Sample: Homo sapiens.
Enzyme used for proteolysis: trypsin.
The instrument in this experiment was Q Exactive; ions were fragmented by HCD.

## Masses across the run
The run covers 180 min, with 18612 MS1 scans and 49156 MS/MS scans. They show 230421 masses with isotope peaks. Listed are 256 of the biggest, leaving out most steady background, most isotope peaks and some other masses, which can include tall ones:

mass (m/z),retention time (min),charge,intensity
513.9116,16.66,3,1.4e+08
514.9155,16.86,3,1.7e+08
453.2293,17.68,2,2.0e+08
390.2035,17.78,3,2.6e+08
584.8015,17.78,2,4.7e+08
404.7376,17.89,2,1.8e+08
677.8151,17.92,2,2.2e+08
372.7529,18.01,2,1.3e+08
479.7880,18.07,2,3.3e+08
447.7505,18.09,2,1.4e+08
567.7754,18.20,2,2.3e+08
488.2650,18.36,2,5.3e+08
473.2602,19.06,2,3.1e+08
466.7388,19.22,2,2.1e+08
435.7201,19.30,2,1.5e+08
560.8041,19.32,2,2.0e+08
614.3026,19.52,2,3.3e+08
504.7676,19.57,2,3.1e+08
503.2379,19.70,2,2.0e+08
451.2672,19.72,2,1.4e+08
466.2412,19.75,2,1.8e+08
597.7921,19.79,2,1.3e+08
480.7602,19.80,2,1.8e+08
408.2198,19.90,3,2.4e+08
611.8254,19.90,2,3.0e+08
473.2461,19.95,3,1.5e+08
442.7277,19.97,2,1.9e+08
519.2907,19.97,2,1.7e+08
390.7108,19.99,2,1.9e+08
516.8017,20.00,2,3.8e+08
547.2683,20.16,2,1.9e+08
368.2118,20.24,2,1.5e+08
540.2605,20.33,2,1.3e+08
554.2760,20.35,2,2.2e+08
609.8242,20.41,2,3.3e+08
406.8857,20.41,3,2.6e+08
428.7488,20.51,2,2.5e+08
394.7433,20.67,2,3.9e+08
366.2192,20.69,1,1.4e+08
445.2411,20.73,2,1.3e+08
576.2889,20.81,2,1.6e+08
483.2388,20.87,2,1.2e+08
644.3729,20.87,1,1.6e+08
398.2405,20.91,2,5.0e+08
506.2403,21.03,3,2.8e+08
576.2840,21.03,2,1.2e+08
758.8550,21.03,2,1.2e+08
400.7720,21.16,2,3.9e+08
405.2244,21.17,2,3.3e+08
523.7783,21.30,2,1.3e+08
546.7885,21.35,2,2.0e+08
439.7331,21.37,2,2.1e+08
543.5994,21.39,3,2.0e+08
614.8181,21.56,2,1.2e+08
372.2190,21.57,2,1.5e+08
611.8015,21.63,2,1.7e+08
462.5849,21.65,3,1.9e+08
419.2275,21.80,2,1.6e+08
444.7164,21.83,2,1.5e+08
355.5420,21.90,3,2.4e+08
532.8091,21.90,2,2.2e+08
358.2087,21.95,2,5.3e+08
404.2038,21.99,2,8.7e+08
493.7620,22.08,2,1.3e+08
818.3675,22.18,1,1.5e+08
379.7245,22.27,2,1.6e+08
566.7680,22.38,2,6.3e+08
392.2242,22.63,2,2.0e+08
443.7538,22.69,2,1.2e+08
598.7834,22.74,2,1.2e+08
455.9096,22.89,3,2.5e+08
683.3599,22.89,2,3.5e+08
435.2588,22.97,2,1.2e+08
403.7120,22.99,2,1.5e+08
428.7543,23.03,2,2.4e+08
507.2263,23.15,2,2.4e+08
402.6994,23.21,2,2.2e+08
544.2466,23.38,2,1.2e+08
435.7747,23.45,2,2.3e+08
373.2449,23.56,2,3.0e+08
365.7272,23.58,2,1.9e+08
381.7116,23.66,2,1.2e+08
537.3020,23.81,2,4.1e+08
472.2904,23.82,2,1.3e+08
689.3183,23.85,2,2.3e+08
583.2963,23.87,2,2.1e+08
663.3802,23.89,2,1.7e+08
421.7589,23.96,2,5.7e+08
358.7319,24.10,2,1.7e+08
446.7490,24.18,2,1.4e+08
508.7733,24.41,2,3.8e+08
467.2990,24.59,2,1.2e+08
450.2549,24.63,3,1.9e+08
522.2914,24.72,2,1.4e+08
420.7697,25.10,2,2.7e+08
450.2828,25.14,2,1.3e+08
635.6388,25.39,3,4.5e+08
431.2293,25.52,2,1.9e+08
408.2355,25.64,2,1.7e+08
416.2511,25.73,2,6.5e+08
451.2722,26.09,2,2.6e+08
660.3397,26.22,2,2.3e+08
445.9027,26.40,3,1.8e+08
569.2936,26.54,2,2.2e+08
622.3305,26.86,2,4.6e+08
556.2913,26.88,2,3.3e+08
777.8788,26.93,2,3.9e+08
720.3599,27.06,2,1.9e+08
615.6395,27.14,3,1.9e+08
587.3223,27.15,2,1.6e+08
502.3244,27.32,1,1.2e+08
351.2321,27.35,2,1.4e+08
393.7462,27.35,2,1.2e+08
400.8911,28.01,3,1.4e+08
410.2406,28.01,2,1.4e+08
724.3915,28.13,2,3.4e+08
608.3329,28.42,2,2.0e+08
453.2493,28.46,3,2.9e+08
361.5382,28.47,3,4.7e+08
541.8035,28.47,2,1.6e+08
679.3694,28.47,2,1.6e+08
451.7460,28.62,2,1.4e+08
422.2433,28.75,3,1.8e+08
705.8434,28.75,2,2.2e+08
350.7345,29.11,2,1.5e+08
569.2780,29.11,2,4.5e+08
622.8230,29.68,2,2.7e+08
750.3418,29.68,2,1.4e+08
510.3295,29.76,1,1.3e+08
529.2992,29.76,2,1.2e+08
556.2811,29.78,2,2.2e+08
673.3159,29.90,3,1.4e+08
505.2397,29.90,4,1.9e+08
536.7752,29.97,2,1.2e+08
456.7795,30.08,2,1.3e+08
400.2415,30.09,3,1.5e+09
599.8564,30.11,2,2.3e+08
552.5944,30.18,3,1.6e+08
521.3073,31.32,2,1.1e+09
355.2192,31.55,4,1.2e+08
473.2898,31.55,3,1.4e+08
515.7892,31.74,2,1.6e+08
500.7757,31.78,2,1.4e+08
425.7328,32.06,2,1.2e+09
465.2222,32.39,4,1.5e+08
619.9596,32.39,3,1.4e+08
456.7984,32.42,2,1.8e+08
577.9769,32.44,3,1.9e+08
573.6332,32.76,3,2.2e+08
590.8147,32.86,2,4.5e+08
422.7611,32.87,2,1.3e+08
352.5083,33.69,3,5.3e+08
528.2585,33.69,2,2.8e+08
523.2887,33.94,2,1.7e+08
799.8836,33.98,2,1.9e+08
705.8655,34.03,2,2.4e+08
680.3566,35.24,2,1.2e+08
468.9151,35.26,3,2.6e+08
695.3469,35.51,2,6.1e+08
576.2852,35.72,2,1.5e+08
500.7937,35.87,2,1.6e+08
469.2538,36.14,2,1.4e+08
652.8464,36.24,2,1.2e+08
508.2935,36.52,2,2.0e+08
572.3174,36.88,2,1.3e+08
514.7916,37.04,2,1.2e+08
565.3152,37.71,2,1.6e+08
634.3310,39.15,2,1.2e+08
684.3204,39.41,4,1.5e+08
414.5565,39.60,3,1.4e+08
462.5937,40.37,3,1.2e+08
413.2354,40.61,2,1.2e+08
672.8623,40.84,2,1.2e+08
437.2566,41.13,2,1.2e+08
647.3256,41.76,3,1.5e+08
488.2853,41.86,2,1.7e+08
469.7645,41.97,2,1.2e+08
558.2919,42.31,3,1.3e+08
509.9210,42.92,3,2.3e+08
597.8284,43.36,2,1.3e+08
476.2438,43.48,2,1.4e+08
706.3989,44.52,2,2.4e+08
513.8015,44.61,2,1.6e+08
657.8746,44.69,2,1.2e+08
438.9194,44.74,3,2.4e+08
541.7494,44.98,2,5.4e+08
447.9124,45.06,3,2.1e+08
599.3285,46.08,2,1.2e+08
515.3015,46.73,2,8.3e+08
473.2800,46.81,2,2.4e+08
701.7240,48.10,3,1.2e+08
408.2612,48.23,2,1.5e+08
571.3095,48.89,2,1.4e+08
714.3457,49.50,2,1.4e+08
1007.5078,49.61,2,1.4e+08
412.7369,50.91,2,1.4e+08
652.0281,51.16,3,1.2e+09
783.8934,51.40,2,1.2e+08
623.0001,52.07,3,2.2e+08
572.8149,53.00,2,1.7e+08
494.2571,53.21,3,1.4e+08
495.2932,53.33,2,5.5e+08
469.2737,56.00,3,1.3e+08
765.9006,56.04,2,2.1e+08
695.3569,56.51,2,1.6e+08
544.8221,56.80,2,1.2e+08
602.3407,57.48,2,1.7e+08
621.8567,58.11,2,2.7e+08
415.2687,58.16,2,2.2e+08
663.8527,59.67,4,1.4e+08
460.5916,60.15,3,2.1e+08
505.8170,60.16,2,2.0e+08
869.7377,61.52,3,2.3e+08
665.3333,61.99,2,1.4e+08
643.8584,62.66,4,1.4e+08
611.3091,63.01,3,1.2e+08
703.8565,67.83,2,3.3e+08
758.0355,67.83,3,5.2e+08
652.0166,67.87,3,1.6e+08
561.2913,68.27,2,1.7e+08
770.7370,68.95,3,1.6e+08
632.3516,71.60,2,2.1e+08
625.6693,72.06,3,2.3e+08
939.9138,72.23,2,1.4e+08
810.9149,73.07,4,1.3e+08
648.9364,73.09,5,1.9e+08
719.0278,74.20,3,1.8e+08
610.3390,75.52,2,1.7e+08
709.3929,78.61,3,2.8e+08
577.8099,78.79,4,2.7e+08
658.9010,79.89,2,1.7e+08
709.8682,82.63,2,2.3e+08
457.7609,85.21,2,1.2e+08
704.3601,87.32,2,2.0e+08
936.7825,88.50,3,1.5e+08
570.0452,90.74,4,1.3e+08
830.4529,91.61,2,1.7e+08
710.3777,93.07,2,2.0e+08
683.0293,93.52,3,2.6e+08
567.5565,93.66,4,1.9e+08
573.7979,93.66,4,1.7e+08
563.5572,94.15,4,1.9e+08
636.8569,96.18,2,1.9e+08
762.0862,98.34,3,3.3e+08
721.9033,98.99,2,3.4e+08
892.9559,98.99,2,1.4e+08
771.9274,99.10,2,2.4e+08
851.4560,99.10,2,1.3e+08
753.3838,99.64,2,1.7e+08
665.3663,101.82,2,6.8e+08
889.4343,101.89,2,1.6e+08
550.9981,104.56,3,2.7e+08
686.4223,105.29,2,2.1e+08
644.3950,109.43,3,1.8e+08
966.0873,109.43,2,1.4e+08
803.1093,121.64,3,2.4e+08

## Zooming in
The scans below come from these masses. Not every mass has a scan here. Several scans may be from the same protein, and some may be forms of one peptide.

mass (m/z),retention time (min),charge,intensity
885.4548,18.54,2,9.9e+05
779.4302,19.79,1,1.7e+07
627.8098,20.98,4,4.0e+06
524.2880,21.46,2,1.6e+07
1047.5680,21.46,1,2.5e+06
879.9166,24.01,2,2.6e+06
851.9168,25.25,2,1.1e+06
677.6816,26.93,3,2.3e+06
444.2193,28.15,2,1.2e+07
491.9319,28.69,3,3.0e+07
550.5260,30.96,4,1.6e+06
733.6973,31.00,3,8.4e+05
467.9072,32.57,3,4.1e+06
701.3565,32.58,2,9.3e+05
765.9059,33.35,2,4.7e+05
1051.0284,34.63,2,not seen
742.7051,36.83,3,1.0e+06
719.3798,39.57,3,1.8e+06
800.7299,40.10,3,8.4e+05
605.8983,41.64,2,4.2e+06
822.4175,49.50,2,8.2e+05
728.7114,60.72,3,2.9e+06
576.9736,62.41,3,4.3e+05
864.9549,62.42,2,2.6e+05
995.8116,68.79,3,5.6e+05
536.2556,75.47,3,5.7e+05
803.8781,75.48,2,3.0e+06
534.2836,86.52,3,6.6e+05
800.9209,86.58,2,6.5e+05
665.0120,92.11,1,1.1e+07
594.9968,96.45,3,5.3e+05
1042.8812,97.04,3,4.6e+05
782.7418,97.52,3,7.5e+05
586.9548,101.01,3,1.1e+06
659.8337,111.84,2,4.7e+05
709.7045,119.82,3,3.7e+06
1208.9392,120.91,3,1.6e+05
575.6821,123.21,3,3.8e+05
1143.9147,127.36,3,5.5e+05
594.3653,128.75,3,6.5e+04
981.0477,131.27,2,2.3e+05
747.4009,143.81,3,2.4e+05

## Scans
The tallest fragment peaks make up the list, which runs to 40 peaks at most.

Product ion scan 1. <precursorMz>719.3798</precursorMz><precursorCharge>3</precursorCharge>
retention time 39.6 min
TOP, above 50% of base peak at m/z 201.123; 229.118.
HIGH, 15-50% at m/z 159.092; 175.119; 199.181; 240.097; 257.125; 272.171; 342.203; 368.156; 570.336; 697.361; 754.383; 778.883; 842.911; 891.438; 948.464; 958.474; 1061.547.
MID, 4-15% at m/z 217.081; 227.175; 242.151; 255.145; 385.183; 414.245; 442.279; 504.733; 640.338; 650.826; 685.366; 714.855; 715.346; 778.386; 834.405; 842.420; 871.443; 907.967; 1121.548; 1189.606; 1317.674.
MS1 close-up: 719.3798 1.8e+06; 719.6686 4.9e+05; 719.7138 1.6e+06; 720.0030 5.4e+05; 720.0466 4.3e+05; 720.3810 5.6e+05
Assigned peaks: 175.119 is y1 | 272.171 is y2 | 414.245 is y4 | 640.338 is y6 | 697.361 is y7 | 754.383 is y8 | 891.438 is y9 | 948.464 is y10 | 1061.547 is y11 | 1189.606 is y12 | 1317.674 is y13 | 907.967 is y17 2+ | 229.118 is b2 | 342.203 is b3 | 255.145 is y2-NH3 | 650.826 is y13-NH3 2+ | 714.855 is y14-NH3 2+ | 778.386 is y15-H2O 2+ | 778.883 is y15-NH3 2+ | 842.420 is y16-H2O 2+ | 842.911 is y16-NH3 2+ | 201.123 is a2 | 199.181 is internal-IL-CO | 227.175 is internal-IL | 242.151 is internal-LQ | 257.125 is internal-QQ | 385.183 is internal-QQQ
Interpretation: DILLQQQQQLGHGGPEAAPR (confidence 99%)
Protein: Interferon regulatory factor 2-binding protein 2 (IRF2BP2, Q7Z5L9)

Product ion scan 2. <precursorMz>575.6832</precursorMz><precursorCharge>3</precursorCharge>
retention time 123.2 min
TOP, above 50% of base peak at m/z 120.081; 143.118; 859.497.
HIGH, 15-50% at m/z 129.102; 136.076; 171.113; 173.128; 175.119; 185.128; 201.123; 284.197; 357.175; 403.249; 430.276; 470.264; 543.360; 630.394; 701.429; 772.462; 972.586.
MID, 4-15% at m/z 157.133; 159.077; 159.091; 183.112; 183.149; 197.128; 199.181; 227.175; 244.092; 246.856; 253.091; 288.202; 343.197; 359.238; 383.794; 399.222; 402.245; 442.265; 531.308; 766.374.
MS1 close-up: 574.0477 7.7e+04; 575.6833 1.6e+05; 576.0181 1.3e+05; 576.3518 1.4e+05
Assigned peaks: 175.119 is y1 | 359.238 is y3 | 430.276 is y4 | 543.360 is y5 | 630.394 is y6 | 701.429 is y7 | 772.462 is y8 | 859.497 is y9 | 972.586 is y10 | 171.113 is b2 | 284.197 is b3 | 143.118 is a2 | 157.133 is internal-LA-CO | 159.077 is internal-SA | 173.128 is internal-LS-CO | 183.112 is internal-LS-H2O | 185.128 is internal-LA | 199.181 is internal-LI-CO | 201.123 is internal-LS | 227.175 is internal-LI | 244.092 is internal-AGD | 343.197 is internal-LSAA | 357.175 is internal-LAGD | 399.222 is internal-GDLI
Interpretation: AVLAGDLILSAASIALAR (confidence 99%)
Protein: All trans-polyprenyl-diphosphate synthase PDSS1 (PDSS1, Q5T2R2)

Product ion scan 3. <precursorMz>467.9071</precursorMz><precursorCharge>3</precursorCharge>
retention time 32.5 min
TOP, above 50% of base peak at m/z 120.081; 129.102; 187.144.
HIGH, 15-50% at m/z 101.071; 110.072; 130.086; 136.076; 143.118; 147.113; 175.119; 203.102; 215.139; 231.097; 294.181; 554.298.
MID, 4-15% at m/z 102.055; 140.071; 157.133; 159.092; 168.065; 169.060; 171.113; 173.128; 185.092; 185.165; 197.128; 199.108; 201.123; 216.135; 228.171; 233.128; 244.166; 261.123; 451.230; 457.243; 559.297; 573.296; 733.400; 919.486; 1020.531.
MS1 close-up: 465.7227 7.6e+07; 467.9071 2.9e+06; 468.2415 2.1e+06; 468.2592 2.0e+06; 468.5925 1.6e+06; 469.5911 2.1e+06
Assigned peaks: 147.113 is y1 | 294.181 is y2 | 457.243 is y3 | 554.298 is y4 | 231.097 is b2 | 129.102 is y1-H2O | 130.086 is y1-NH3 | 203.102 is a2 | 101.071 is imm. Q | 102.055 is imm. E | 120.081 is imm. F | 136.076 is imm. Y
Interpretation: TEVKDFQPYFK (confidence 99%)
Protein: Peroxiredoxin-like 2A (PRXL2A, Q9BRX8)

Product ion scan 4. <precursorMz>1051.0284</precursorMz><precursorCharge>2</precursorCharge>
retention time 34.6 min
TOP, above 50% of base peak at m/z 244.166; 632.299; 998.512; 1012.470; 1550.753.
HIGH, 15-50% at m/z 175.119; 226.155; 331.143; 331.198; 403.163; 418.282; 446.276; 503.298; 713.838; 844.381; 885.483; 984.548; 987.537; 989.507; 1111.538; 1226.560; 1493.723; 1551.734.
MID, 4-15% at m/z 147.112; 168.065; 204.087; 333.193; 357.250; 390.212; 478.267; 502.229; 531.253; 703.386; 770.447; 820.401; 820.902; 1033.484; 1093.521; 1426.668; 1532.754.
Assigned peaks: none
Interpretation: unassigned

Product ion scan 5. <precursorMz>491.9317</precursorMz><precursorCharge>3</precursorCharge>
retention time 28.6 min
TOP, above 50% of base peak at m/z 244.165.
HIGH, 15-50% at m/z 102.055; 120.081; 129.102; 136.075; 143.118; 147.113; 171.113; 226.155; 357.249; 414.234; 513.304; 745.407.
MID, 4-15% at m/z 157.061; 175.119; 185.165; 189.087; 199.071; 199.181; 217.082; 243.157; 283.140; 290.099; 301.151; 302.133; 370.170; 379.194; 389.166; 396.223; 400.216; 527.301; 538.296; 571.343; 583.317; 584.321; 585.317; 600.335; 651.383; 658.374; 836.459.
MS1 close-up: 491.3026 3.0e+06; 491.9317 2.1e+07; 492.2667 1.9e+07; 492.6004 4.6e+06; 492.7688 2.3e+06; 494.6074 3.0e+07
Assigned peaks: 147.113 is y1 | 244.165 is y2 | 357.249 is y3 | 571.343 is y5 | 658.374 is y6 | 745.407 is y7 | 301.151 is b3 | 414.234 is b4 | 513.304 is b5 | 600.335 is b6 | 129.102 is y1-H2O | 226.155 is y2-H2O | 283.140 is b3-H2O | 396.223 is b4-H2O | 290.099 is internal-SSD | 302.133 is internal-SDV | 389.166 is internal-SSDV | 102.055 is imm. E
Interpretation: DGKLVSESSDVLPK (confidence 99%)
Protein: Keratin, type II cytoskeletal 8 (KRT8, P05787) (or a close relative)

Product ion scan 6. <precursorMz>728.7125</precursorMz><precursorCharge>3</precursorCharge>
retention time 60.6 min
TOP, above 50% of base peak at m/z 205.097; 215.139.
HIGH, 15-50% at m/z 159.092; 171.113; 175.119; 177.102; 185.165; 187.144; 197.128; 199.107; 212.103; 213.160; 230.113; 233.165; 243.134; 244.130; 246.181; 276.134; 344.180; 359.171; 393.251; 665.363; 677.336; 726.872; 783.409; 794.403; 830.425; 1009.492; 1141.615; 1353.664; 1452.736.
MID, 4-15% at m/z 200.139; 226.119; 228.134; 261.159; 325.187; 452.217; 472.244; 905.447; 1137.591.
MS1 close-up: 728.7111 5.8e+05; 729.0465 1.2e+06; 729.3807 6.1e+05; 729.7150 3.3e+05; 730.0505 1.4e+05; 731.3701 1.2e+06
Assigned peaks: 246.181 is y2 | 393.251 is y3 | 197.128 is y3 2+ | 261.159 is y4 2+ | 665.363 is y6 | 794.403 is y7 | 1009.492 is y9 | 1137.591 is y10 | 1353.664 is y12 | 677.336 is y12 2+ | 1452.736 is y13 | 726.872 is y13 2+ | 783.409 is y14 2+ | 205.097 is b2 | 276.134 is b3 | 905.447 is y8-NH3 | 359.171 is b4-H2O | 177.102 is a2 | 185.165 is internal-IV-CO | 187.144 is internal-TL-CO | 212.103 is internal-GAT-H2O | 213.160 is internal-IV | 215.139 is internal-TL | 230.113 is internal-GAT | 243.134 is internal-LE | 244.130 is internal-DK | 344.180 is internal-TLE
Interpretation: FGATLEIVTDKSQEGSQFVK (confidence 99%)
Protein: Eukaryotic peptide chain release factor subunit 1 (ETF1, P62495)

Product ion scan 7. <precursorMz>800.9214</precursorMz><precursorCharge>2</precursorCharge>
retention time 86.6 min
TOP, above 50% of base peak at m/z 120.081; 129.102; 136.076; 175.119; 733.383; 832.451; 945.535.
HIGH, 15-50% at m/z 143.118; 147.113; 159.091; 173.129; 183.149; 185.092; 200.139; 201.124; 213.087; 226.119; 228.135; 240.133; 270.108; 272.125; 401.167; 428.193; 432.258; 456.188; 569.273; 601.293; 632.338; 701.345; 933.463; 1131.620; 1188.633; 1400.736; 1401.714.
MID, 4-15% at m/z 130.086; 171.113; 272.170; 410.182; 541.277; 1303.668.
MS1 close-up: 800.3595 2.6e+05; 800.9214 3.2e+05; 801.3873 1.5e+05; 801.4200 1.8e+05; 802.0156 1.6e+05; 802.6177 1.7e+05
Assigned peaks: 175.119 is y1 | 432.258 is y4 | 632.338 is y6 | 733.383 is y7 | 832.451 is y8 | 945.535 is y9 | 1131.620 is y10 | 1188.633 is y11 | 1303.668 is y12 | 1400.736 is y13 | 201.124 is b2 | 173.129 is a2 | 270.108 is internal-PDG | 456.188 is internal-PDGW | 569.273 is internal-PDGWL | 159.091 is imm. W
Interpretation: VTPDGWLVTAEGLSR (confidence 99%)
Protein: Protocadherin Fat 2 (FAT2, Q9NYQ8)

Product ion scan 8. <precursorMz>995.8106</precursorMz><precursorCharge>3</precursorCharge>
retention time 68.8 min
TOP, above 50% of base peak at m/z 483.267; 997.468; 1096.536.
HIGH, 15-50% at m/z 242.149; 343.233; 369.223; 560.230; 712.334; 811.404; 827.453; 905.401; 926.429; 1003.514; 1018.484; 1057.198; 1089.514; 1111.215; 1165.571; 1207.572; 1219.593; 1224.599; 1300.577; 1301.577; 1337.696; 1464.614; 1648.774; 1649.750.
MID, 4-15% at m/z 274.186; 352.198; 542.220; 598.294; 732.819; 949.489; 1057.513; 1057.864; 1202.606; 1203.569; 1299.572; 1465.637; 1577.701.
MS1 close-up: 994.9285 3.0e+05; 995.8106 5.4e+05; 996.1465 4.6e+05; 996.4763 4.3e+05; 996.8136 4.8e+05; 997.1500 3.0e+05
Assigned peaks: 369.223 is y3 | 483.267 is y4 | 598.294 is y5 | 712.334 is y6 | 811.404 is y7 | 926.429 is y8 | 997.468 is y9 | 1096.536 is y10 | 1224.599 is y11 | 1337.696 is y12 | 560.230 is b6 | 1464.614 is b14 | 732.819 is b14 2+ | 1577.701 is b15 | 352.198 is y3-NH3 | 1207.572 is y11-NH3 | 542.220 is b6-H2O | 1300.577 is b25-NH3 2+ | 242.149 is internal-IQ
Interpretation: ATDSGQPPLHEDTDIAIQVADVNDNPPR (confidence 90%)
Protein: Protocadherin Fat 2 (FAT2, Q9NYQ8)

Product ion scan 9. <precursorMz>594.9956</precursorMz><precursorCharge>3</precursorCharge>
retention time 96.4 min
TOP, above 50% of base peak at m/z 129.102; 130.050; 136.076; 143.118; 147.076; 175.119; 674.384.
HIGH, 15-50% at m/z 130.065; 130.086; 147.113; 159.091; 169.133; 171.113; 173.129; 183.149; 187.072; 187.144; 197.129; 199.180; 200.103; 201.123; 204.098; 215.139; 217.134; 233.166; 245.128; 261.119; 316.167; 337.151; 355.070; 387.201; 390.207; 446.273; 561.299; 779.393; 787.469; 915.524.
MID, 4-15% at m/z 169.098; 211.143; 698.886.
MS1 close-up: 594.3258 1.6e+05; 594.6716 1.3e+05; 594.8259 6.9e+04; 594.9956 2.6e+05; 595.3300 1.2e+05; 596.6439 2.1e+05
Assigned peaks: 175.119 is y1 | 446.273 is y4 | 561.299 is y5 | 674.384 is y6 | 787.469 is y7 | 915.524 is y8 | 337.151 is b4-NH3 | 200.103 is internal-GAA
Interpretation: QPGAASLTAAQLLDTLGR (confidence 90%)
Protein: Protein FAM83H (FAM83H, Q6ZRV2)

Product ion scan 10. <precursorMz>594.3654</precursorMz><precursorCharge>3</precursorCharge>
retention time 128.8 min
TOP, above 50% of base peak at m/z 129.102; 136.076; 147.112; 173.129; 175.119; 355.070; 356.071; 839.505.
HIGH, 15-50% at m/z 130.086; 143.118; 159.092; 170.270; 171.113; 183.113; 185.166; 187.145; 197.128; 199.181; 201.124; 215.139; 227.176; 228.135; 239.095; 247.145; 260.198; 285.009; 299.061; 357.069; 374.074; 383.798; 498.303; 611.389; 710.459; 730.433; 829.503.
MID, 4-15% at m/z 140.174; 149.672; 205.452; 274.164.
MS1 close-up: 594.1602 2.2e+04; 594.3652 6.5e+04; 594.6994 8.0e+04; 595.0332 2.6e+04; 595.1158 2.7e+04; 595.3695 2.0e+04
Assigned peaks: 147.112 is y1 | 260.198 is y2 | 187.145 is y3 2+ | 730.433 is y6 | 829.503 is y7 | 498.303 is b4 | 611.389 is b5 | 710.459 is b6 | 839.505 is b7 | 129.102 is y1-H2O | 130.086 is y1-NH3
Interpretation: VRLELVELVEDLLLK (confidence 99%)
Protein: TELO2-interacting protein 1 homolog (TTI1, O43156)

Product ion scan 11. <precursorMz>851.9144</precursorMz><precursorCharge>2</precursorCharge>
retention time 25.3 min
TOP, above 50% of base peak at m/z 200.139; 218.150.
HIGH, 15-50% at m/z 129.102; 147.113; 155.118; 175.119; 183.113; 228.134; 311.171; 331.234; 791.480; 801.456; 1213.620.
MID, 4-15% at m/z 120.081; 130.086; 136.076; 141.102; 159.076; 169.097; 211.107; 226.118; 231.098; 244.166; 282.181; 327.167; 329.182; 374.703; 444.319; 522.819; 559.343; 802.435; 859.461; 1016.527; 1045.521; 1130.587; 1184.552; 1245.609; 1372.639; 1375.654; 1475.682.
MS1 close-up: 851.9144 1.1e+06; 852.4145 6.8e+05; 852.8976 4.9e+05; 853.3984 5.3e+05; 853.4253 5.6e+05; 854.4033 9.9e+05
Assigned peaks: 147.113 is y1 | 218.150 is y2 | 331.234 is y3 | 444.319 is y4 | 559.343 is y5 | 801.456 is y7 | 1016.527 is y9 | 1130.587 is y10 | 1245.609 is y11 | 1475.682 is y13 | 228.134 is b2 | 329.182 is b3 | 129.102 is y1-H2O | 130.086 is y1-NH3 | 211.107 is b2-NH3 | 311.171 is b3-H2O | 200.139 is a2 | 231.098 is internal-TE
Interpretation: NLTEDNSQNQDLIAK (confidence 99%)
Protein: Ataxin-10 (ATXN10, Q9UBB4)

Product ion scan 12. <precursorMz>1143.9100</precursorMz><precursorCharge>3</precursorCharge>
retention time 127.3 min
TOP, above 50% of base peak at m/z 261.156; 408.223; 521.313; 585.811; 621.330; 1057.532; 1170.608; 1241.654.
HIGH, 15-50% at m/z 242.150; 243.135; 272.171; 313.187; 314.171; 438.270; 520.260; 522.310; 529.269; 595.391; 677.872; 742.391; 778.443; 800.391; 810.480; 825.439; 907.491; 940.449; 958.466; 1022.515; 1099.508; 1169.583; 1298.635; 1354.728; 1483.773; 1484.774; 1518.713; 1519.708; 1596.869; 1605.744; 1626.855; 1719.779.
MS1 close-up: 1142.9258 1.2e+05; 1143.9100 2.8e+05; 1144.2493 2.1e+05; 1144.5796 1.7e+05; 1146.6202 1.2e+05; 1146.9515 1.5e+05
Assigned peaks: 261.156 is y2 | 408.223 is y3 | 521.313 is y4 | 778.443 is y7 | 907.491 is y8 | 1022.515 is y9 | 1169.583 is y10 | 1298.635 is y11 | 1518.713 is y13 | 1605.744 is y14 | 1719.779 is y15 | 1484.774 is b14 | 1057.532 is b20-H2O 2+ | 314.171 is internal-ALE | 1519.708 is y13 isotope
Interpretation: K(+58.01)PPTFGDASVIALELLNSGYEFDEGSIIFNK (confidence 30%)
Protein: ATP synthase F(1) complex subunit gamma, mitochondrial (ATP5F1C, P36542), if the peptide is right

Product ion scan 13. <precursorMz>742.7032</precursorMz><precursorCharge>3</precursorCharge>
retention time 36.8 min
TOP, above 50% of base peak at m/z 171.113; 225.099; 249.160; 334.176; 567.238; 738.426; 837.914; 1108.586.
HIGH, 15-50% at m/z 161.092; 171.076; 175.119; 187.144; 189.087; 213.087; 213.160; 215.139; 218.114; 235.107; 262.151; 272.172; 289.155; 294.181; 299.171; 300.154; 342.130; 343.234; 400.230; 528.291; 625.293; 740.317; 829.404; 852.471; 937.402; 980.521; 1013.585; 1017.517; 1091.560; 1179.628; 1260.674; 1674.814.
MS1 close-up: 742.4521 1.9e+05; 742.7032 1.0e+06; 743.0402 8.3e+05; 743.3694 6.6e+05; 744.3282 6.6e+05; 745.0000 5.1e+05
Assigned peaks: none
Interpretation: unknown

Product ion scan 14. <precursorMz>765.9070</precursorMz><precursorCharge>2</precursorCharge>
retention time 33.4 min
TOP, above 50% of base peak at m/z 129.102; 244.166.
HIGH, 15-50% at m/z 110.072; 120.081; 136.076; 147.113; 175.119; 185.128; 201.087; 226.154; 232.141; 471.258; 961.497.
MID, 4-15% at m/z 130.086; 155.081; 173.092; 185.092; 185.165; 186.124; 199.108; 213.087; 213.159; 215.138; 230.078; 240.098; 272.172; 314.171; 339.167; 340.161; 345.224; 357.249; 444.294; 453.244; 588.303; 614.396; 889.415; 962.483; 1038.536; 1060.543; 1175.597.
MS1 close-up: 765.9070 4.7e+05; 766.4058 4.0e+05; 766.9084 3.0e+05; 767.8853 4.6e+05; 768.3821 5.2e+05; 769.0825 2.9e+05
Assigned peaks: 147.113 is y1 | 244.166 is y2 | 357.249 is y3 | 961.497 is y9 | 1060.543 is y10 | 230.078 is b2 | 471.258 is b4 | 129.102 is y1-H2O | 130.086 is y1-NH3 | 226.154 is y2-H2O | 340.161 is b3-H2O | 453.244 is b4-H2O
Interpretation: (+57.02)-DGKLVSESSDVLPK (confidence 35%)
Protein: Keratin, type II cytoskeletal 8 (KRT8, P05787) (or a close relative), if the peptide is right

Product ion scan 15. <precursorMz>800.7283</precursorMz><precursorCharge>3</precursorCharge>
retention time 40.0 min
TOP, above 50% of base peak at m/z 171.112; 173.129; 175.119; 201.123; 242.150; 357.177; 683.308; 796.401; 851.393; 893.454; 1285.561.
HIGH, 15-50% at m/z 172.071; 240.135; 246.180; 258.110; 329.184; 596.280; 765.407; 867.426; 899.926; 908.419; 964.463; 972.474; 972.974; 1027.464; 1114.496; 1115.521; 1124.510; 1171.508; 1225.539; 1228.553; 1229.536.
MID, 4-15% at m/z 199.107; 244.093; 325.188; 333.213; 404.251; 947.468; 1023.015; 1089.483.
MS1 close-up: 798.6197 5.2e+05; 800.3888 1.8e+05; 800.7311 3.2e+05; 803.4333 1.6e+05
Assigned peaks: 246.180 is y2 | 333.213 is y3 | 404.251 is y4 | 908.419 is y15 2+ | 972.474 is y16 2+ | 171.112 is b2 | 242.150 is b3 | 357.177 is b4 | 329.184 is a4 | 258.110 is internal-AAD | 972.974 is y16 2+ isotope
Interpretation: VAADVKEYERENVDTFEASVK selected as M+1 (confidence 75%); alternatively VAADVKEYEREN(+0.98)VDTFEASVK (confidence 5%)
Either deamidation, or the instrument picked a heavier isotope.
Protein: Serine/threonine-protein kinase PRP4 homolog (PRP4K, Q13523)

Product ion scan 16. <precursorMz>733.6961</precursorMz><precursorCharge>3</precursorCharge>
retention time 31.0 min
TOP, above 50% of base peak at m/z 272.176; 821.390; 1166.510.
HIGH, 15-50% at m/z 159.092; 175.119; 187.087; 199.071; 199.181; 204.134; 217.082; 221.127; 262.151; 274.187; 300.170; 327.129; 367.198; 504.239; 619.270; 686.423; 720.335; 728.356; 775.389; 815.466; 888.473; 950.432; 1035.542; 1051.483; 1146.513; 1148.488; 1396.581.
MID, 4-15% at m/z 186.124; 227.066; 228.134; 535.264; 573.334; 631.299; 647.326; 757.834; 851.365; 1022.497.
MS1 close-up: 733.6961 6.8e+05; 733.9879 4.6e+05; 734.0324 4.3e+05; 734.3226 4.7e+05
Assigned peaks: 175.119 is y1 | 274.187 is y2 | 573.334 is y5 | 686.423 is y6 | 815.466 is y7 | 228.134 is b3 | 1146.513 is b10 | 1035.542 is y9-H2O
Interpretation: GVAFDREQQDTHELAVEVR (confidence 90%)
Protein: Protocadherin Fat 2 (FAT2, Q9NYQ8)

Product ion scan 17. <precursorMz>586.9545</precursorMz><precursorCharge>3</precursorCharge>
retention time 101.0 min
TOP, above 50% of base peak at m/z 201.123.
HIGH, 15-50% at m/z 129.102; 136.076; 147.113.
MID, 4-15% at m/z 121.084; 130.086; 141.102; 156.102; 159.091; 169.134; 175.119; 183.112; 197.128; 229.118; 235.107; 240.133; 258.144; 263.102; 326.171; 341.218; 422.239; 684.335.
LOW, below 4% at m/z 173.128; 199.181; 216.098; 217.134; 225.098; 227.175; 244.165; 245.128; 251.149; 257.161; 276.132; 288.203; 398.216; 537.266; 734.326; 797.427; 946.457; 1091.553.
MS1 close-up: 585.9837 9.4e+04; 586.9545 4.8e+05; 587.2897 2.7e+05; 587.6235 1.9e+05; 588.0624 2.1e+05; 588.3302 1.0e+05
Assigned peaks: 147.113 is y1 | 422.239 is y3 | 537.266 is y4 | 684.335 is y5 | 1091.553 is y8 | 229.118 is b2 | 129.102 is y1-H2O | 130.086 is y1-NH3 | 257.161 is y2-H2O | 258.144 is y2-NH3 | 734.326 is b12-NH3 2+ | 201.123 is a2 | 216.098 is internal-TN | 225.098 is internal-SH | 235.107 is internal-FD-CO | 263.102 is internal-FD | 276.132 is internal-FQ
Interpretation: DLTNSHFFLFDFQK (confidence 99%)
Protein: Ribosomal RNA-processing protein 8 (RRP8, O43159)

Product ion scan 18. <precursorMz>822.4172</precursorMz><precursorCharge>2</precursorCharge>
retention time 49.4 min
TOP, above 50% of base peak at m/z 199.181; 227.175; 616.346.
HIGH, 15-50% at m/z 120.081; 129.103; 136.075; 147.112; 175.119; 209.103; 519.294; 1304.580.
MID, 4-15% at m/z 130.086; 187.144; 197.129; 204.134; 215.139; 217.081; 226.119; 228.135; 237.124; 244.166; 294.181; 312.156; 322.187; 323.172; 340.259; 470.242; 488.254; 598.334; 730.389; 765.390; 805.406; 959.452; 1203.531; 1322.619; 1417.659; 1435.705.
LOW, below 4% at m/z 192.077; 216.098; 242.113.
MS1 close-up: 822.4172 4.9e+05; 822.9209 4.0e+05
Assigned peaks: 147.112 is y1 | 294.181 is y2 | 519.294 is y4 | 616.346 is y5 | 730.389 is y6 | 959.452 is y8 | 1203.531 is y10 | 1304.580 is y11 | 1417.659 is y12 | 227.175 is b2 | 340.259 is b3 | 129.103 is y1-H2O | 130.086 is y1-NH3 | 199.181 is a2 | 187.144 is internal-LT-CO | 197.129 is internal-LT-H2O | 215.139 is internal-LT | 217.081 is internal-TD | 226.119 is internal-PQ | 323.172 is internal-PPQ | 470.242 is internal-PPQF | 120.081 is imm. F
Interpretation: IILTDENDNPPQFK (confidence 99%)
Protein: Protocadherin Fat 2 (FAT2, Q9NYQ8)

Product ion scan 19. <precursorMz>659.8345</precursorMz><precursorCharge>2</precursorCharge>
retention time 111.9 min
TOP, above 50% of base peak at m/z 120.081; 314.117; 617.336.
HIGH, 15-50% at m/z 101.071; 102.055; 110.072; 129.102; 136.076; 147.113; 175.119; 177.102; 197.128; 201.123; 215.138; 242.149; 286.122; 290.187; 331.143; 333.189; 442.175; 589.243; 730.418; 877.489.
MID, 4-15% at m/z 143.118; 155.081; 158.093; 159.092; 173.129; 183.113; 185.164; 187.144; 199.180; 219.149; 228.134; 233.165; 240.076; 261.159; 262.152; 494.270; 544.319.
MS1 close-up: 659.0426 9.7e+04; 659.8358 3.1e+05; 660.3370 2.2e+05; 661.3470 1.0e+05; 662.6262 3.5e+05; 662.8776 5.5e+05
Assigned peaks: 175.119 is y1 | 262.152 is y2 | 333.189 is y3 | 617.336 is y6 | 730.418 is y7 | 877.489 is y8 | 331.143 is b3 | 442.175 is b4 | 589.243 is b5 | 158.093 is y1-NH3 | 228.134 is internal-NI | 233.165 is internal-FL-CO | 261.159 is internal-FL | 120.081 is imm. F
Interpretation: C(+57.02)GLQ(-17.03)FLGNIASR (confidence 70%)
Protein: Ataxin-10 (ATXN10, Q9UBB4), if the peptide is right

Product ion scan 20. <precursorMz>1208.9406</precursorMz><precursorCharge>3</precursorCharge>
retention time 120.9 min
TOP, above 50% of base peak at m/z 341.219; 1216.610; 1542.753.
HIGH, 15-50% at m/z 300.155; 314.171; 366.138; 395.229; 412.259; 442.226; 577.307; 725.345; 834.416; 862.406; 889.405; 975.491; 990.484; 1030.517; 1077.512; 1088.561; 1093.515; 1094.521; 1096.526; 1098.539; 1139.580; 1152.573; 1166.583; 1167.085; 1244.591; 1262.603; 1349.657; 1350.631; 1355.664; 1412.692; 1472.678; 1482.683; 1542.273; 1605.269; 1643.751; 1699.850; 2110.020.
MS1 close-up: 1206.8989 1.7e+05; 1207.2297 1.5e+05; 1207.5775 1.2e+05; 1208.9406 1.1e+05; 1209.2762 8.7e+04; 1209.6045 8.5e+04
Assigned peaks: 889.405 is y7 | 1482.683 is y12 | 2110.020 is y18 | 1542.753 is y27 2+ | 341.219 is b3 | 412.259 is b4 | 1262.603 is b23 2+ | 395.229 is b4-NH3 | 314.171 is internal-LAE | 442.226 is internal-QLAE
Interpretation: VQLAEPDLEQAAHLIQALSN(+0.98)HEDVIHVYDNIE (confidence 50%); alternatively VQLAEPDLEQAAHLIQALSNHEDVIHVYDNIE selected as M+1 (confidence 5%)
Protein: Translational activator of cytochrome c oxidase 1 (TACO1, Q9BSH4), if the peptide is right

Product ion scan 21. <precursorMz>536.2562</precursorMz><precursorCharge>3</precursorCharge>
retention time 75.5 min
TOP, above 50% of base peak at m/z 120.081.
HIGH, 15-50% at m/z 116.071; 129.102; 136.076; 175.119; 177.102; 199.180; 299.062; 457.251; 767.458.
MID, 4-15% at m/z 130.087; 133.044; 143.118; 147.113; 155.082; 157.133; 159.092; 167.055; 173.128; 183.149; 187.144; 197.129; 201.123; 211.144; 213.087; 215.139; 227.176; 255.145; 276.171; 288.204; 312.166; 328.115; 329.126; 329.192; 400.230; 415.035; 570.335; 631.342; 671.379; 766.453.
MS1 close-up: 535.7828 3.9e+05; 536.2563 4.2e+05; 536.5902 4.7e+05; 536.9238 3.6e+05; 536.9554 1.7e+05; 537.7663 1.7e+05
Assigned peaks: 175.119 is y1 | 329.192 is y3 | 400.230 is y4 | 457.251 is y5 | 570.335 is y6 | 671.379 is y7 | 255.145 is y2-NH3 | 312.166 is y3-NH3 | 328.115 is internal-DPD | 120.081 is imm. F
Interpretation: AGFADPDDFTLGAGPR (confidence 90%)
Protein: Protein FAM83H (FAM83H, Q6ZRV2)

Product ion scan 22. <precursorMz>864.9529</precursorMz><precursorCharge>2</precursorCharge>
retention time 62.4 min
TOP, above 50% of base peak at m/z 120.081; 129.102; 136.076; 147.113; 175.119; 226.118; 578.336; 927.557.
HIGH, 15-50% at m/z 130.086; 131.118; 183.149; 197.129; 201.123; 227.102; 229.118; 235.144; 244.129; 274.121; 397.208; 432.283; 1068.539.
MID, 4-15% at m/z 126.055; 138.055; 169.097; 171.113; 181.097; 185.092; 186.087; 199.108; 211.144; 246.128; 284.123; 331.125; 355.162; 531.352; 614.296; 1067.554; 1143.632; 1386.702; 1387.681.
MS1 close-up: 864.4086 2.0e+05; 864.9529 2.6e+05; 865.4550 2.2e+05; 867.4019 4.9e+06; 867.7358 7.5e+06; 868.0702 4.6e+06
Assigned peaks: 147.113 is y1 | 432.283 is y4 | 531.352 is y5 | 927.557 is y9 | 1143.632 is y11 | 1386.702 is y13 | 244.129 is b3 | 129.102 is y1-H2O | 130.086 is y1-NH3 | 226.118 is b3-H2O | 284.123 is internal-EPG | 331.125 is internal-ENS | 397.208 is internal-PGEL
Interpretation: GSVVENSEPGELVATLK (confidence 90%)
Protein: Protocadherin Fat 2 (FAT2, Q9NYQ8)

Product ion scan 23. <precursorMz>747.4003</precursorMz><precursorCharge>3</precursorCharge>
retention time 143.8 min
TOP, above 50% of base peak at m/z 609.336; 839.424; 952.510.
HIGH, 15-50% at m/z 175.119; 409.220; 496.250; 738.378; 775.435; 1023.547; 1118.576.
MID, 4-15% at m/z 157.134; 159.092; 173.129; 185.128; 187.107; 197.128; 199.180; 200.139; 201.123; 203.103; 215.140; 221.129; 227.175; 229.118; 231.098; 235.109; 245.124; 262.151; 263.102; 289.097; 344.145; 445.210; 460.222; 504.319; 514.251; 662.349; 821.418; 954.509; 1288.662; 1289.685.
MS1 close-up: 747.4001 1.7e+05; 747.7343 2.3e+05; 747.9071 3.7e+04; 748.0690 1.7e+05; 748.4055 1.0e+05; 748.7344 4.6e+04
Assigned peaks: 175.119 is y1 | 262.151 is y2 | 409.220 is y3 | 496.250 is y4 | 609.336 is y5 | 738.378 is y6 | 839.424 is y7 | 952.510 is y8 | 1023.547 is y9 | 200.139 is b2 | 662.349 is b6 | 775.435 is b7 | 1118.576 is b10 | 245.124 is y2-NH3 | 821.418 is y7-H2O | 954.509 is y17-H2O 2+ | 445.210 is b4-NH3 | 157.134 is internal-AI-CO | 173.129 is internal-SL-CO | 185.128 is internal-AI | 197.128 is internal-IT-H2O | 199.180 is internal-LI-CO | 201.123 is internal-SL | 203.103 is internal-TE-CO | 215.140 is internal-IT | 227.175 is internal-LI | 229.118 is internal-LD | 231.098 is internal-TE | 235.109 is internal-FS | 263.102 is internal-DF | 344.145 is internal-LDD
Interpretation: AKDFSLILDDVAITELSFSR (confidence 99%)
Protein: Prohibitin-2 (PHB2, Q99623)

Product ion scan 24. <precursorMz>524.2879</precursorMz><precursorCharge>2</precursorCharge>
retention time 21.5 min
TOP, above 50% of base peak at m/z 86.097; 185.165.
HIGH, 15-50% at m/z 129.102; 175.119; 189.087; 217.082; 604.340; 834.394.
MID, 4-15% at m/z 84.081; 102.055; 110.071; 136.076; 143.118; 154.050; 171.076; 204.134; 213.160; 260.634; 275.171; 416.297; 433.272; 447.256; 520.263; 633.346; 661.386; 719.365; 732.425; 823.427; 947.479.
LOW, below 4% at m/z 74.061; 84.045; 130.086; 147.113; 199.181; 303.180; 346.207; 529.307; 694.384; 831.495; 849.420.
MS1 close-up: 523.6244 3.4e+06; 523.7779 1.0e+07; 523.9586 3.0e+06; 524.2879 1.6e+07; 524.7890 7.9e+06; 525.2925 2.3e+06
Assigned peaks: 147.113 is y1 | 204.134 is y2 | 275.171 is y3 | 346.207 is y4 | 447.256 is y5 | 661.386 is y7 | 732.425 is y8 | 831.495 is y9 | 217.082 is b2 | 129.102 is y1-H2O | 130.086 is y1-NH3 | 189.087 is a2 | 74.061 is imm. T | 84.045 is imm. E-H2O | 84.081 is imm. K-NH3 | 86.097 is imm. L/I | 102.055 is imm. E
Interpretation: SEVATLTAAGK (confidence 99%)
Protein: ATP synthase F(1) complex subunit gamma, mitochondrial (ATP5F1C, P36542)

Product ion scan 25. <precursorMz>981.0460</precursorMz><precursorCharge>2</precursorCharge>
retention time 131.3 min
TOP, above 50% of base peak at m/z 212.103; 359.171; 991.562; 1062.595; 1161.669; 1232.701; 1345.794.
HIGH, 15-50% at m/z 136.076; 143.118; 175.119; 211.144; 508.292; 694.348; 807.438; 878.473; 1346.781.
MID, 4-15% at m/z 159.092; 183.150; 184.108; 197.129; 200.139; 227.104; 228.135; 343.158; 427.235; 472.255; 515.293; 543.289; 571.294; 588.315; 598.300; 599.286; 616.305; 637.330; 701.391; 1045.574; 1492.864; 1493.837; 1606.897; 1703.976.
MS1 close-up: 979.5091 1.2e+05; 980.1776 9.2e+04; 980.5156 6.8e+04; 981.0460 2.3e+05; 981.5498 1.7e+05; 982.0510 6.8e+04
Assigned peaks: 175.119 is y1 | 508.292 is y4 | 637.330 is y5 | 694.348 is y6 | 807.438 is y7 | 878.473 is y8 | 991.562 is y9 | 1062.595 is y10 | 1161.669 is y11 | 1232.701 is y12 | 1345.794 is y13 | 1492.864 is y14 | 1606.897 is y15 | 1703.976 is y16 | 616.305 is b6 | 1045.574 is y10-NH3 | 598.300 is b6-H2O | 599.286 is b6-NH3 | 588.315 is a6 | 183.150 is internal-LP-CO | 184.108 is internal-PN-CO | 211.144 is internal-LP | 212.103 is internal-PN | 359.171 is internal-PNF | 472.255 is internal-LPNF | 136.076 is imm. Y
Interpretation: SGLPNFLAVALALGELGYR (confidence 99%)
Protein: Nicotinate phosphoribosyltransferase (NAPRT, Q6XQN6)

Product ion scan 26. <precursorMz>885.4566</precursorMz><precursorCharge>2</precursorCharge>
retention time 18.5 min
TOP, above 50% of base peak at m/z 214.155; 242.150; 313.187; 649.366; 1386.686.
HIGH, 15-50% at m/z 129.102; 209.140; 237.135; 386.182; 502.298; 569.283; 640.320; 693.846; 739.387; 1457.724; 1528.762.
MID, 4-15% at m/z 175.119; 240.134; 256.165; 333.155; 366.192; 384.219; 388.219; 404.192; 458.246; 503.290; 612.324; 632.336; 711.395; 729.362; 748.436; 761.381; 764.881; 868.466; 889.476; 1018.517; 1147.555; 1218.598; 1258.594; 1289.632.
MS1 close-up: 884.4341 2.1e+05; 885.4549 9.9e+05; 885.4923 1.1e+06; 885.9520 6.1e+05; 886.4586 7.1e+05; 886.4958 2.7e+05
Assigned peaks: 503.290 is y4 | 632.336 is y5 | 761.381 is y6 | 889.476 is y7 | 1018.517 is y8 | 1147.555 is y9 | 1218.598 is y10 | 1289.632 is y11 | 1386.686 is y12 | 693.846 is y12 2+ | 1457.724 is y13 | 729.362 is y13 2+ | 1528.762 is y14 | 764.881 is y14 2+ | 242.150 is b2 | 313.187 is b3 | 129.102 is y1-H2O | 214.155 is a2 | 240.134 is internal-AAP | 256.165 is internal-LAA
Interpretation: (+57.02)-ALAAPAAEEKEEAREK (confidence 70%)
Protein: Large neutral amino acids transporter small subunit 1 (SLC7A5, Q01650), if the peptide is right

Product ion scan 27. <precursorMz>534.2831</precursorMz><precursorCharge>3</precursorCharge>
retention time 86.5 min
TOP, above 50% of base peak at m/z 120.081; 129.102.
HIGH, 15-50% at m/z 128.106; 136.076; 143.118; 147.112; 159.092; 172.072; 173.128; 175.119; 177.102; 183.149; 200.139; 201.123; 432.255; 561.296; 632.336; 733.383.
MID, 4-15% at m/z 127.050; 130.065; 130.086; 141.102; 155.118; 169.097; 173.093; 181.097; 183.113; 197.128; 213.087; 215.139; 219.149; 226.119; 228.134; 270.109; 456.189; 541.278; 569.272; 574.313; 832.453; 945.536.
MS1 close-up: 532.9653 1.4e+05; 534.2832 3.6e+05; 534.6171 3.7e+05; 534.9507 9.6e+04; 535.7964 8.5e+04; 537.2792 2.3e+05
The same neutral mass as scan 7, at another charge and at about the same time. Shared peaks include that scan's b2, y1, y4, y6, y7, y8 and y9.
Assigned peaks: 175.119 is y1 | 432.255 is y4 | 561.296 is y5 | 632.336 is y6 | 733.383 is y7 | 832.453 is y8 | 945.536 is y9 | 201.123 is b2 | 183.113 is b2-H2O | 173.128 is a2 | 270.109 is internal-PDG | 456.189 is internal-PDGW | 569.272 is internal-PDGWL | 159.092 is imm. W
Interpretation: VTPDGWLVTAEGLSR (confidence 99%)
Protein: Protocadherin Fat 2 (FAT2, Q9NYQ8)

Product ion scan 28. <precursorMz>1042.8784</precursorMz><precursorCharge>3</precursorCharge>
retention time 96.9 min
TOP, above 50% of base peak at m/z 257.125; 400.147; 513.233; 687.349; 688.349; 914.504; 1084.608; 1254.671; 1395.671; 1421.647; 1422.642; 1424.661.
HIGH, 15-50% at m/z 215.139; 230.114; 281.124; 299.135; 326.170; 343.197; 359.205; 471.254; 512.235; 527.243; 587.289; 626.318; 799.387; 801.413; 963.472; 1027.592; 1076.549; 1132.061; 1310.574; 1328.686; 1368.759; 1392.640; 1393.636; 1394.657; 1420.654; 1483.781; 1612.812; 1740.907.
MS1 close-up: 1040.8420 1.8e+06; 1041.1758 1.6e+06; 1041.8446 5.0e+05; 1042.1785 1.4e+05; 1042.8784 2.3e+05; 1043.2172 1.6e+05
Assigned peaks: 359.205 is y3 | 587.289 is y5 | 801.413 is y7 | 914.504 is y8 | 1027.592 is y9 | 1084.608 is y10 | 1368.759 is y13 | 1483.781 is y14 | 1612.812 is y15 | 1740.907 is y16 | 1254.671 is y24 2+ | 215.139 is b2 | 343.197 is b3 | 471.254 is b4 | 326.170 is b3-NH3 | 281.124 is internal-NPS-H2O | 299.135 is internal-NPS | 527.243 is internal-PGGSID
Interpretation: TLQQFPGGSIDLQKEDNGIGILTLNNPSR selected as M+1 (confidence 85%)
Protein: Ethylmalonyl-CoA decarboxylase (ECHDC1, Q9NTX5)

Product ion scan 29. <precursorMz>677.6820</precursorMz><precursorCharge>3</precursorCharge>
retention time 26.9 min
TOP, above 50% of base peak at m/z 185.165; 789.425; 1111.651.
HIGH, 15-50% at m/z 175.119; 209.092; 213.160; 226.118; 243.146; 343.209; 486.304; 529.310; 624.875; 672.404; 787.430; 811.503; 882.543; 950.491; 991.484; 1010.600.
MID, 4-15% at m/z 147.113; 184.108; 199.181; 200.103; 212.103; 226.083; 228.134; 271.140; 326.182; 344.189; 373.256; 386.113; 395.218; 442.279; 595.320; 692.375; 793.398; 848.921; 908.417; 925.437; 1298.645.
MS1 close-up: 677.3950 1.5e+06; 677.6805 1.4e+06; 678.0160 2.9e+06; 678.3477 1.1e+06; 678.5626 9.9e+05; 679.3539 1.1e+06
Assigned peaks: none
Interpretation: no confident match

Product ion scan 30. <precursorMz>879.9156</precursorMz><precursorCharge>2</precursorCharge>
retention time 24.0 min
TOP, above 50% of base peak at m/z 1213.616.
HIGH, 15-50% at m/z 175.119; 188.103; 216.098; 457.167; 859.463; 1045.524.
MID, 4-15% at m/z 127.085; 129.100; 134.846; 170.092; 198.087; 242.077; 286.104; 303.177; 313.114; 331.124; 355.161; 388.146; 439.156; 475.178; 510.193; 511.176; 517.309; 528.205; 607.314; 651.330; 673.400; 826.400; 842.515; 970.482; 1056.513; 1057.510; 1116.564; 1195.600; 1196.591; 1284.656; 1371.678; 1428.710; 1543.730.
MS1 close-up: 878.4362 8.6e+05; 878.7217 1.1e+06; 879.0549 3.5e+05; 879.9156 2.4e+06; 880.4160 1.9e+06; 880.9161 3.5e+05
Assigned peaks: 175.119 is y1 | 303.177 is y2 | 517.309 is y4 | 673.400 is y6 | 859.463 is y8 | 1045.524 is y10 | 1116.564 is y11 | 1213.616 is y12 | 607.314 is y12 2+ | 1284.656 is y13 | 1371.678 is y14 | 1428.710 is y15 | 1543.730 is y16 | 216.098 is b2 | 331.124 is b3 | 388.146 is b4 | 475.178 is b5 | 1195.600 is y12-H2O | 1196.591 is y12-NH3 | 198.087 is b2-H2O | 313.114 is b3-H2O | 457.167 is b5-H2O | 528.205 is b6-H2O | 188.103 is a2 | 355.161 is internal-PAGE
Interpretation: (+57.02)-SADGSAPAGEGEGVTLQR (confidence 65%)
Protein: Large neutral amino acids transporter small subunit 1 (SLC7A5, Q01650), if the peptide is right

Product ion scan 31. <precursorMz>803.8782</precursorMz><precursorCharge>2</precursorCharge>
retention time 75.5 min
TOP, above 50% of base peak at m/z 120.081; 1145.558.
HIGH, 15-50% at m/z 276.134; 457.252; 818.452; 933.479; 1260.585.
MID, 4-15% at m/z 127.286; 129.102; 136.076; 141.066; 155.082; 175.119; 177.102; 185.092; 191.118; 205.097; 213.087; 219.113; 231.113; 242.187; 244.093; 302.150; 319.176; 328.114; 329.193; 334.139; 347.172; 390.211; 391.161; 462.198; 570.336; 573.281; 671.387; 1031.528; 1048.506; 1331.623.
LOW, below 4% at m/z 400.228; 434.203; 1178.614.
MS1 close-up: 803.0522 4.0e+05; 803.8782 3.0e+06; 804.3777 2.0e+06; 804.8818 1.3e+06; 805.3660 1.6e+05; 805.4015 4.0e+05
Same neutral mass as scan 21, at another charge and at about the same time. Recurring here: scan 21's y1, y3, y4, y5, y6 and y7.
Assigned peaks: 175.119 is y1 | 329.193 is y3 | 400.228 is y4 | 457.252 is y5 | 570.336 is y6 | 671.387 is y7 | 818.452 is y8 | 933.479 is y9 | 1048.506 is y10 | 1145.558 is y11 | 573.281 is y11 2+ | 1260.585 is y12 | 1331.623 is y13 | 276.134 is b3 | 347.172 is b4 | 462.198 is b5 | 319.176 is a4 | 434.203 is a5 | 155.082 is internal-GP | 177.102 is internal-GF-CO | 185.092 is internal-DP-CO | 191.118 is internal-FA-CO | 205.097 is internal-GF | 213.087 is internal-DP | 219.113 is internal-FA | 328.114 is internal-DPD | 334.139 is internal-FAD | 391.161 is internal-GFAD | 120.081 is imm. F
Interpretation: AGFADPDDFTLGAGPR (confidence 99%)
Protein: Protein FAM83H (FAM83H, Q6ZRV2)

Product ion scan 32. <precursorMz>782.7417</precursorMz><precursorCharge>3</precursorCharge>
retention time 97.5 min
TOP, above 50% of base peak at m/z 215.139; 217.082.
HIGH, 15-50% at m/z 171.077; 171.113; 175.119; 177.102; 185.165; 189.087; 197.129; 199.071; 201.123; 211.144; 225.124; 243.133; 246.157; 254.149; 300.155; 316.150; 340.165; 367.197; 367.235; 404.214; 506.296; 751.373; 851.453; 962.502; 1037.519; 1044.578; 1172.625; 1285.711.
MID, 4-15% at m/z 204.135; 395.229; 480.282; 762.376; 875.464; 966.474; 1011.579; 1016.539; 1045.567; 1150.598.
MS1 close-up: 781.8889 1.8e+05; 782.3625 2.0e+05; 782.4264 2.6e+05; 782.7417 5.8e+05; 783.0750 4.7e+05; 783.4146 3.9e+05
Assigned peaks: 1172.625 is y9 | 1285.711 is y10 | 851.453 is y14 2+ | 217.082 is b2 | 316.150 is b3 | 199.071 is b2-H2O | 189.087 is a2
Interpretation: SEVLSESSELLQQELEELRK (confidence 90%)
Protein: Thyroid receptor-interacting protein 11 (TRIP11, Q15643)
Probably co-isolated: EIGLLADEIEIYGK (2+, m/z 781.92): 204.135 is y2 | 243.133 is b2 | 300.155 is b3 | 367.197 is y3 | 480.282 is y4 | 966.474 is y8 | 1037.519 is y9 | 1150.598 is y10

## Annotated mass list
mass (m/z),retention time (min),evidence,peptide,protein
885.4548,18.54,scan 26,(+57.02)-ALAAPAAEEKEEAREK (uncertain),"SLC7A5, if the peptide is right"
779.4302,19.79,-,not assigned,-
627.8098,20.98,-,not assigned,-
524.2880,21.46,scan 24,SEVATLTAAGK,ATP5F1C
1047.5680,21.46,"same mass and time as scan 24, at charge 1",SEVATLTAAGK,ATP5F1C
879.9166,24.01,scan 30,(+57.02)-SADGSAPAGEGEGVTLQR (uncertain),"SLC7A5, if the peptide is right"
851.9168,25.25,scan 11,NLTEDNSQNQDLIAK,ATXN10
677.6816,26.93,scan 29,not assigned,-
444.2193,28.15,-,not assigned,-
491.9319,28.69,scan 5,DGKLVSESSDVLPK,KRT8 (or a close relative)
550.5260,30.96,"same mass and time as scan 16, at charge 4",GVAFDREQQDTHELAVEVR,FAT2
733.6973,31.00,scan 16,GVAFDREQQDTHELAVEVR,FAT2
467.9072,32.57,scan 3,TEVKDFQPYFK,PRXL2A
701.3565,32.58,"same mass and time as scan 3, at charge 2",TEVKDFQPYFK,PRXL2A
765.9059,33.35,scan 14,(+57.02)-DGKLVSESSDVLPK (only a guess),"KRT8 (or a close relative), if the peptide is right"
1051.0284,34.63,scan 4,not assigned,-
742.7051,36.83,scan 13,not assigned,-
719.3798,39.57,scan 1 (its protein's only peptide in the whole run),DILLQQQQQLGHGGPEAAPR,IRF2BP2 (rests on one peptide)
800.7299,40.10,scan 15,VAADVKEYERENVDTFEASVK selected as M+1 (uncertain),PRP4K
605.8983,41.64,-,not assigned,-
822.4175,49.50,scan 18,IILTDENDNPPQFK,FAT2
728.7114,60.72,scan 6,FGATLEIVTDKSQEGSQFVK,ETF1
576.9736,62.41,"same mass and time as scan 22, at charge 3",GSVVENSEPGELVATLK,FAT2
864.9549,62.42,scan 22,GSVVENSEPGELVATLK,FAT2
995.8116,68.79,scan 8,ATDSGQPPLHEDTDIAIQVADVNDNPPR,FAT2
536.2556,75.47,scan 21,AGFADPDDFTLGAGPR,FAM83H
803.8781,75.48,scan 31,AGFADPDDFTLGAGPR,FAM83H
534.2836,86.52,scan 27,VTPDGWLVTAEGLSR,FAT2
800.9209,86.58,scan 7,VTPDGWLVTAEGLSR,FAT2
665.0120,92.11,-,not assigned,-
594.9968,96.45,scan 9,QPGAASLTAAQLLDTLGR,FAM83H
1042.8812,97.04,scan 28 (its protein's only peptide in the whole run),TLQQFPGGSIDLQKEDNGIGILTLNNPSR selected as M+1,ECHDC1 (rests on one peptide)
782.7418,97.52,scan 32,SEVLSESSELLQQELEELRK,TRIP11
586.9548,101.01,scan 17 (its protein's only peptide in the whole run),DLTNSHFFLFDFQK,RRP8 (rests on one peptide)
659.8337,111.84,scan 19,C(+57.02)GLQ(-17.03)FLGNIASR (uncertain),"ATXN10, if the peptide is right"
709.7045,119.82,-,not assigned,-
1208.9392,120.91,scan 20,VQLAEPDLEQAAHLIQALSN(+0.98)HEDVIHVYDNIE (only a guess),"TACO1, if the peptide is right"
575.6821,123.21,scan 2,AVLAGDLILSAASIALAR,PDSS1
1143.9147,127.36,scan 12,K(+58.01)PPTFGDASVIALELLNSGYEFDEGSIIFNK (only a guess),"ATP5F1C, if the peptide is right"
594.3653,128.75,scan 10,VRLELVELVEDLLLK,TTI1
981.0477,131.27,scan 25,SGLPNFLAVALALGELGYR,NAPRT
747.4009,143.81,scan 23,AKDFSLILDDVAITELSFSR,PHB2

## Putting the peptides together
- Scans 7, 8, 16, 18, 22 and 27: 5 peptides of Protocadherin Fat 2 (FAT2, Q9NYQ8). These scans cover residues 2025-2043, 2573-2586, 2913-2929, 3398-3425 and 3477-3491 of its 4349 residues.
- Scans 9, 21 and 31: 2 peptides of Protein FAM83H (FAM83H, Q6ZRV2). These scans cover residues 481-496 and 808-825 of its 1179 residues.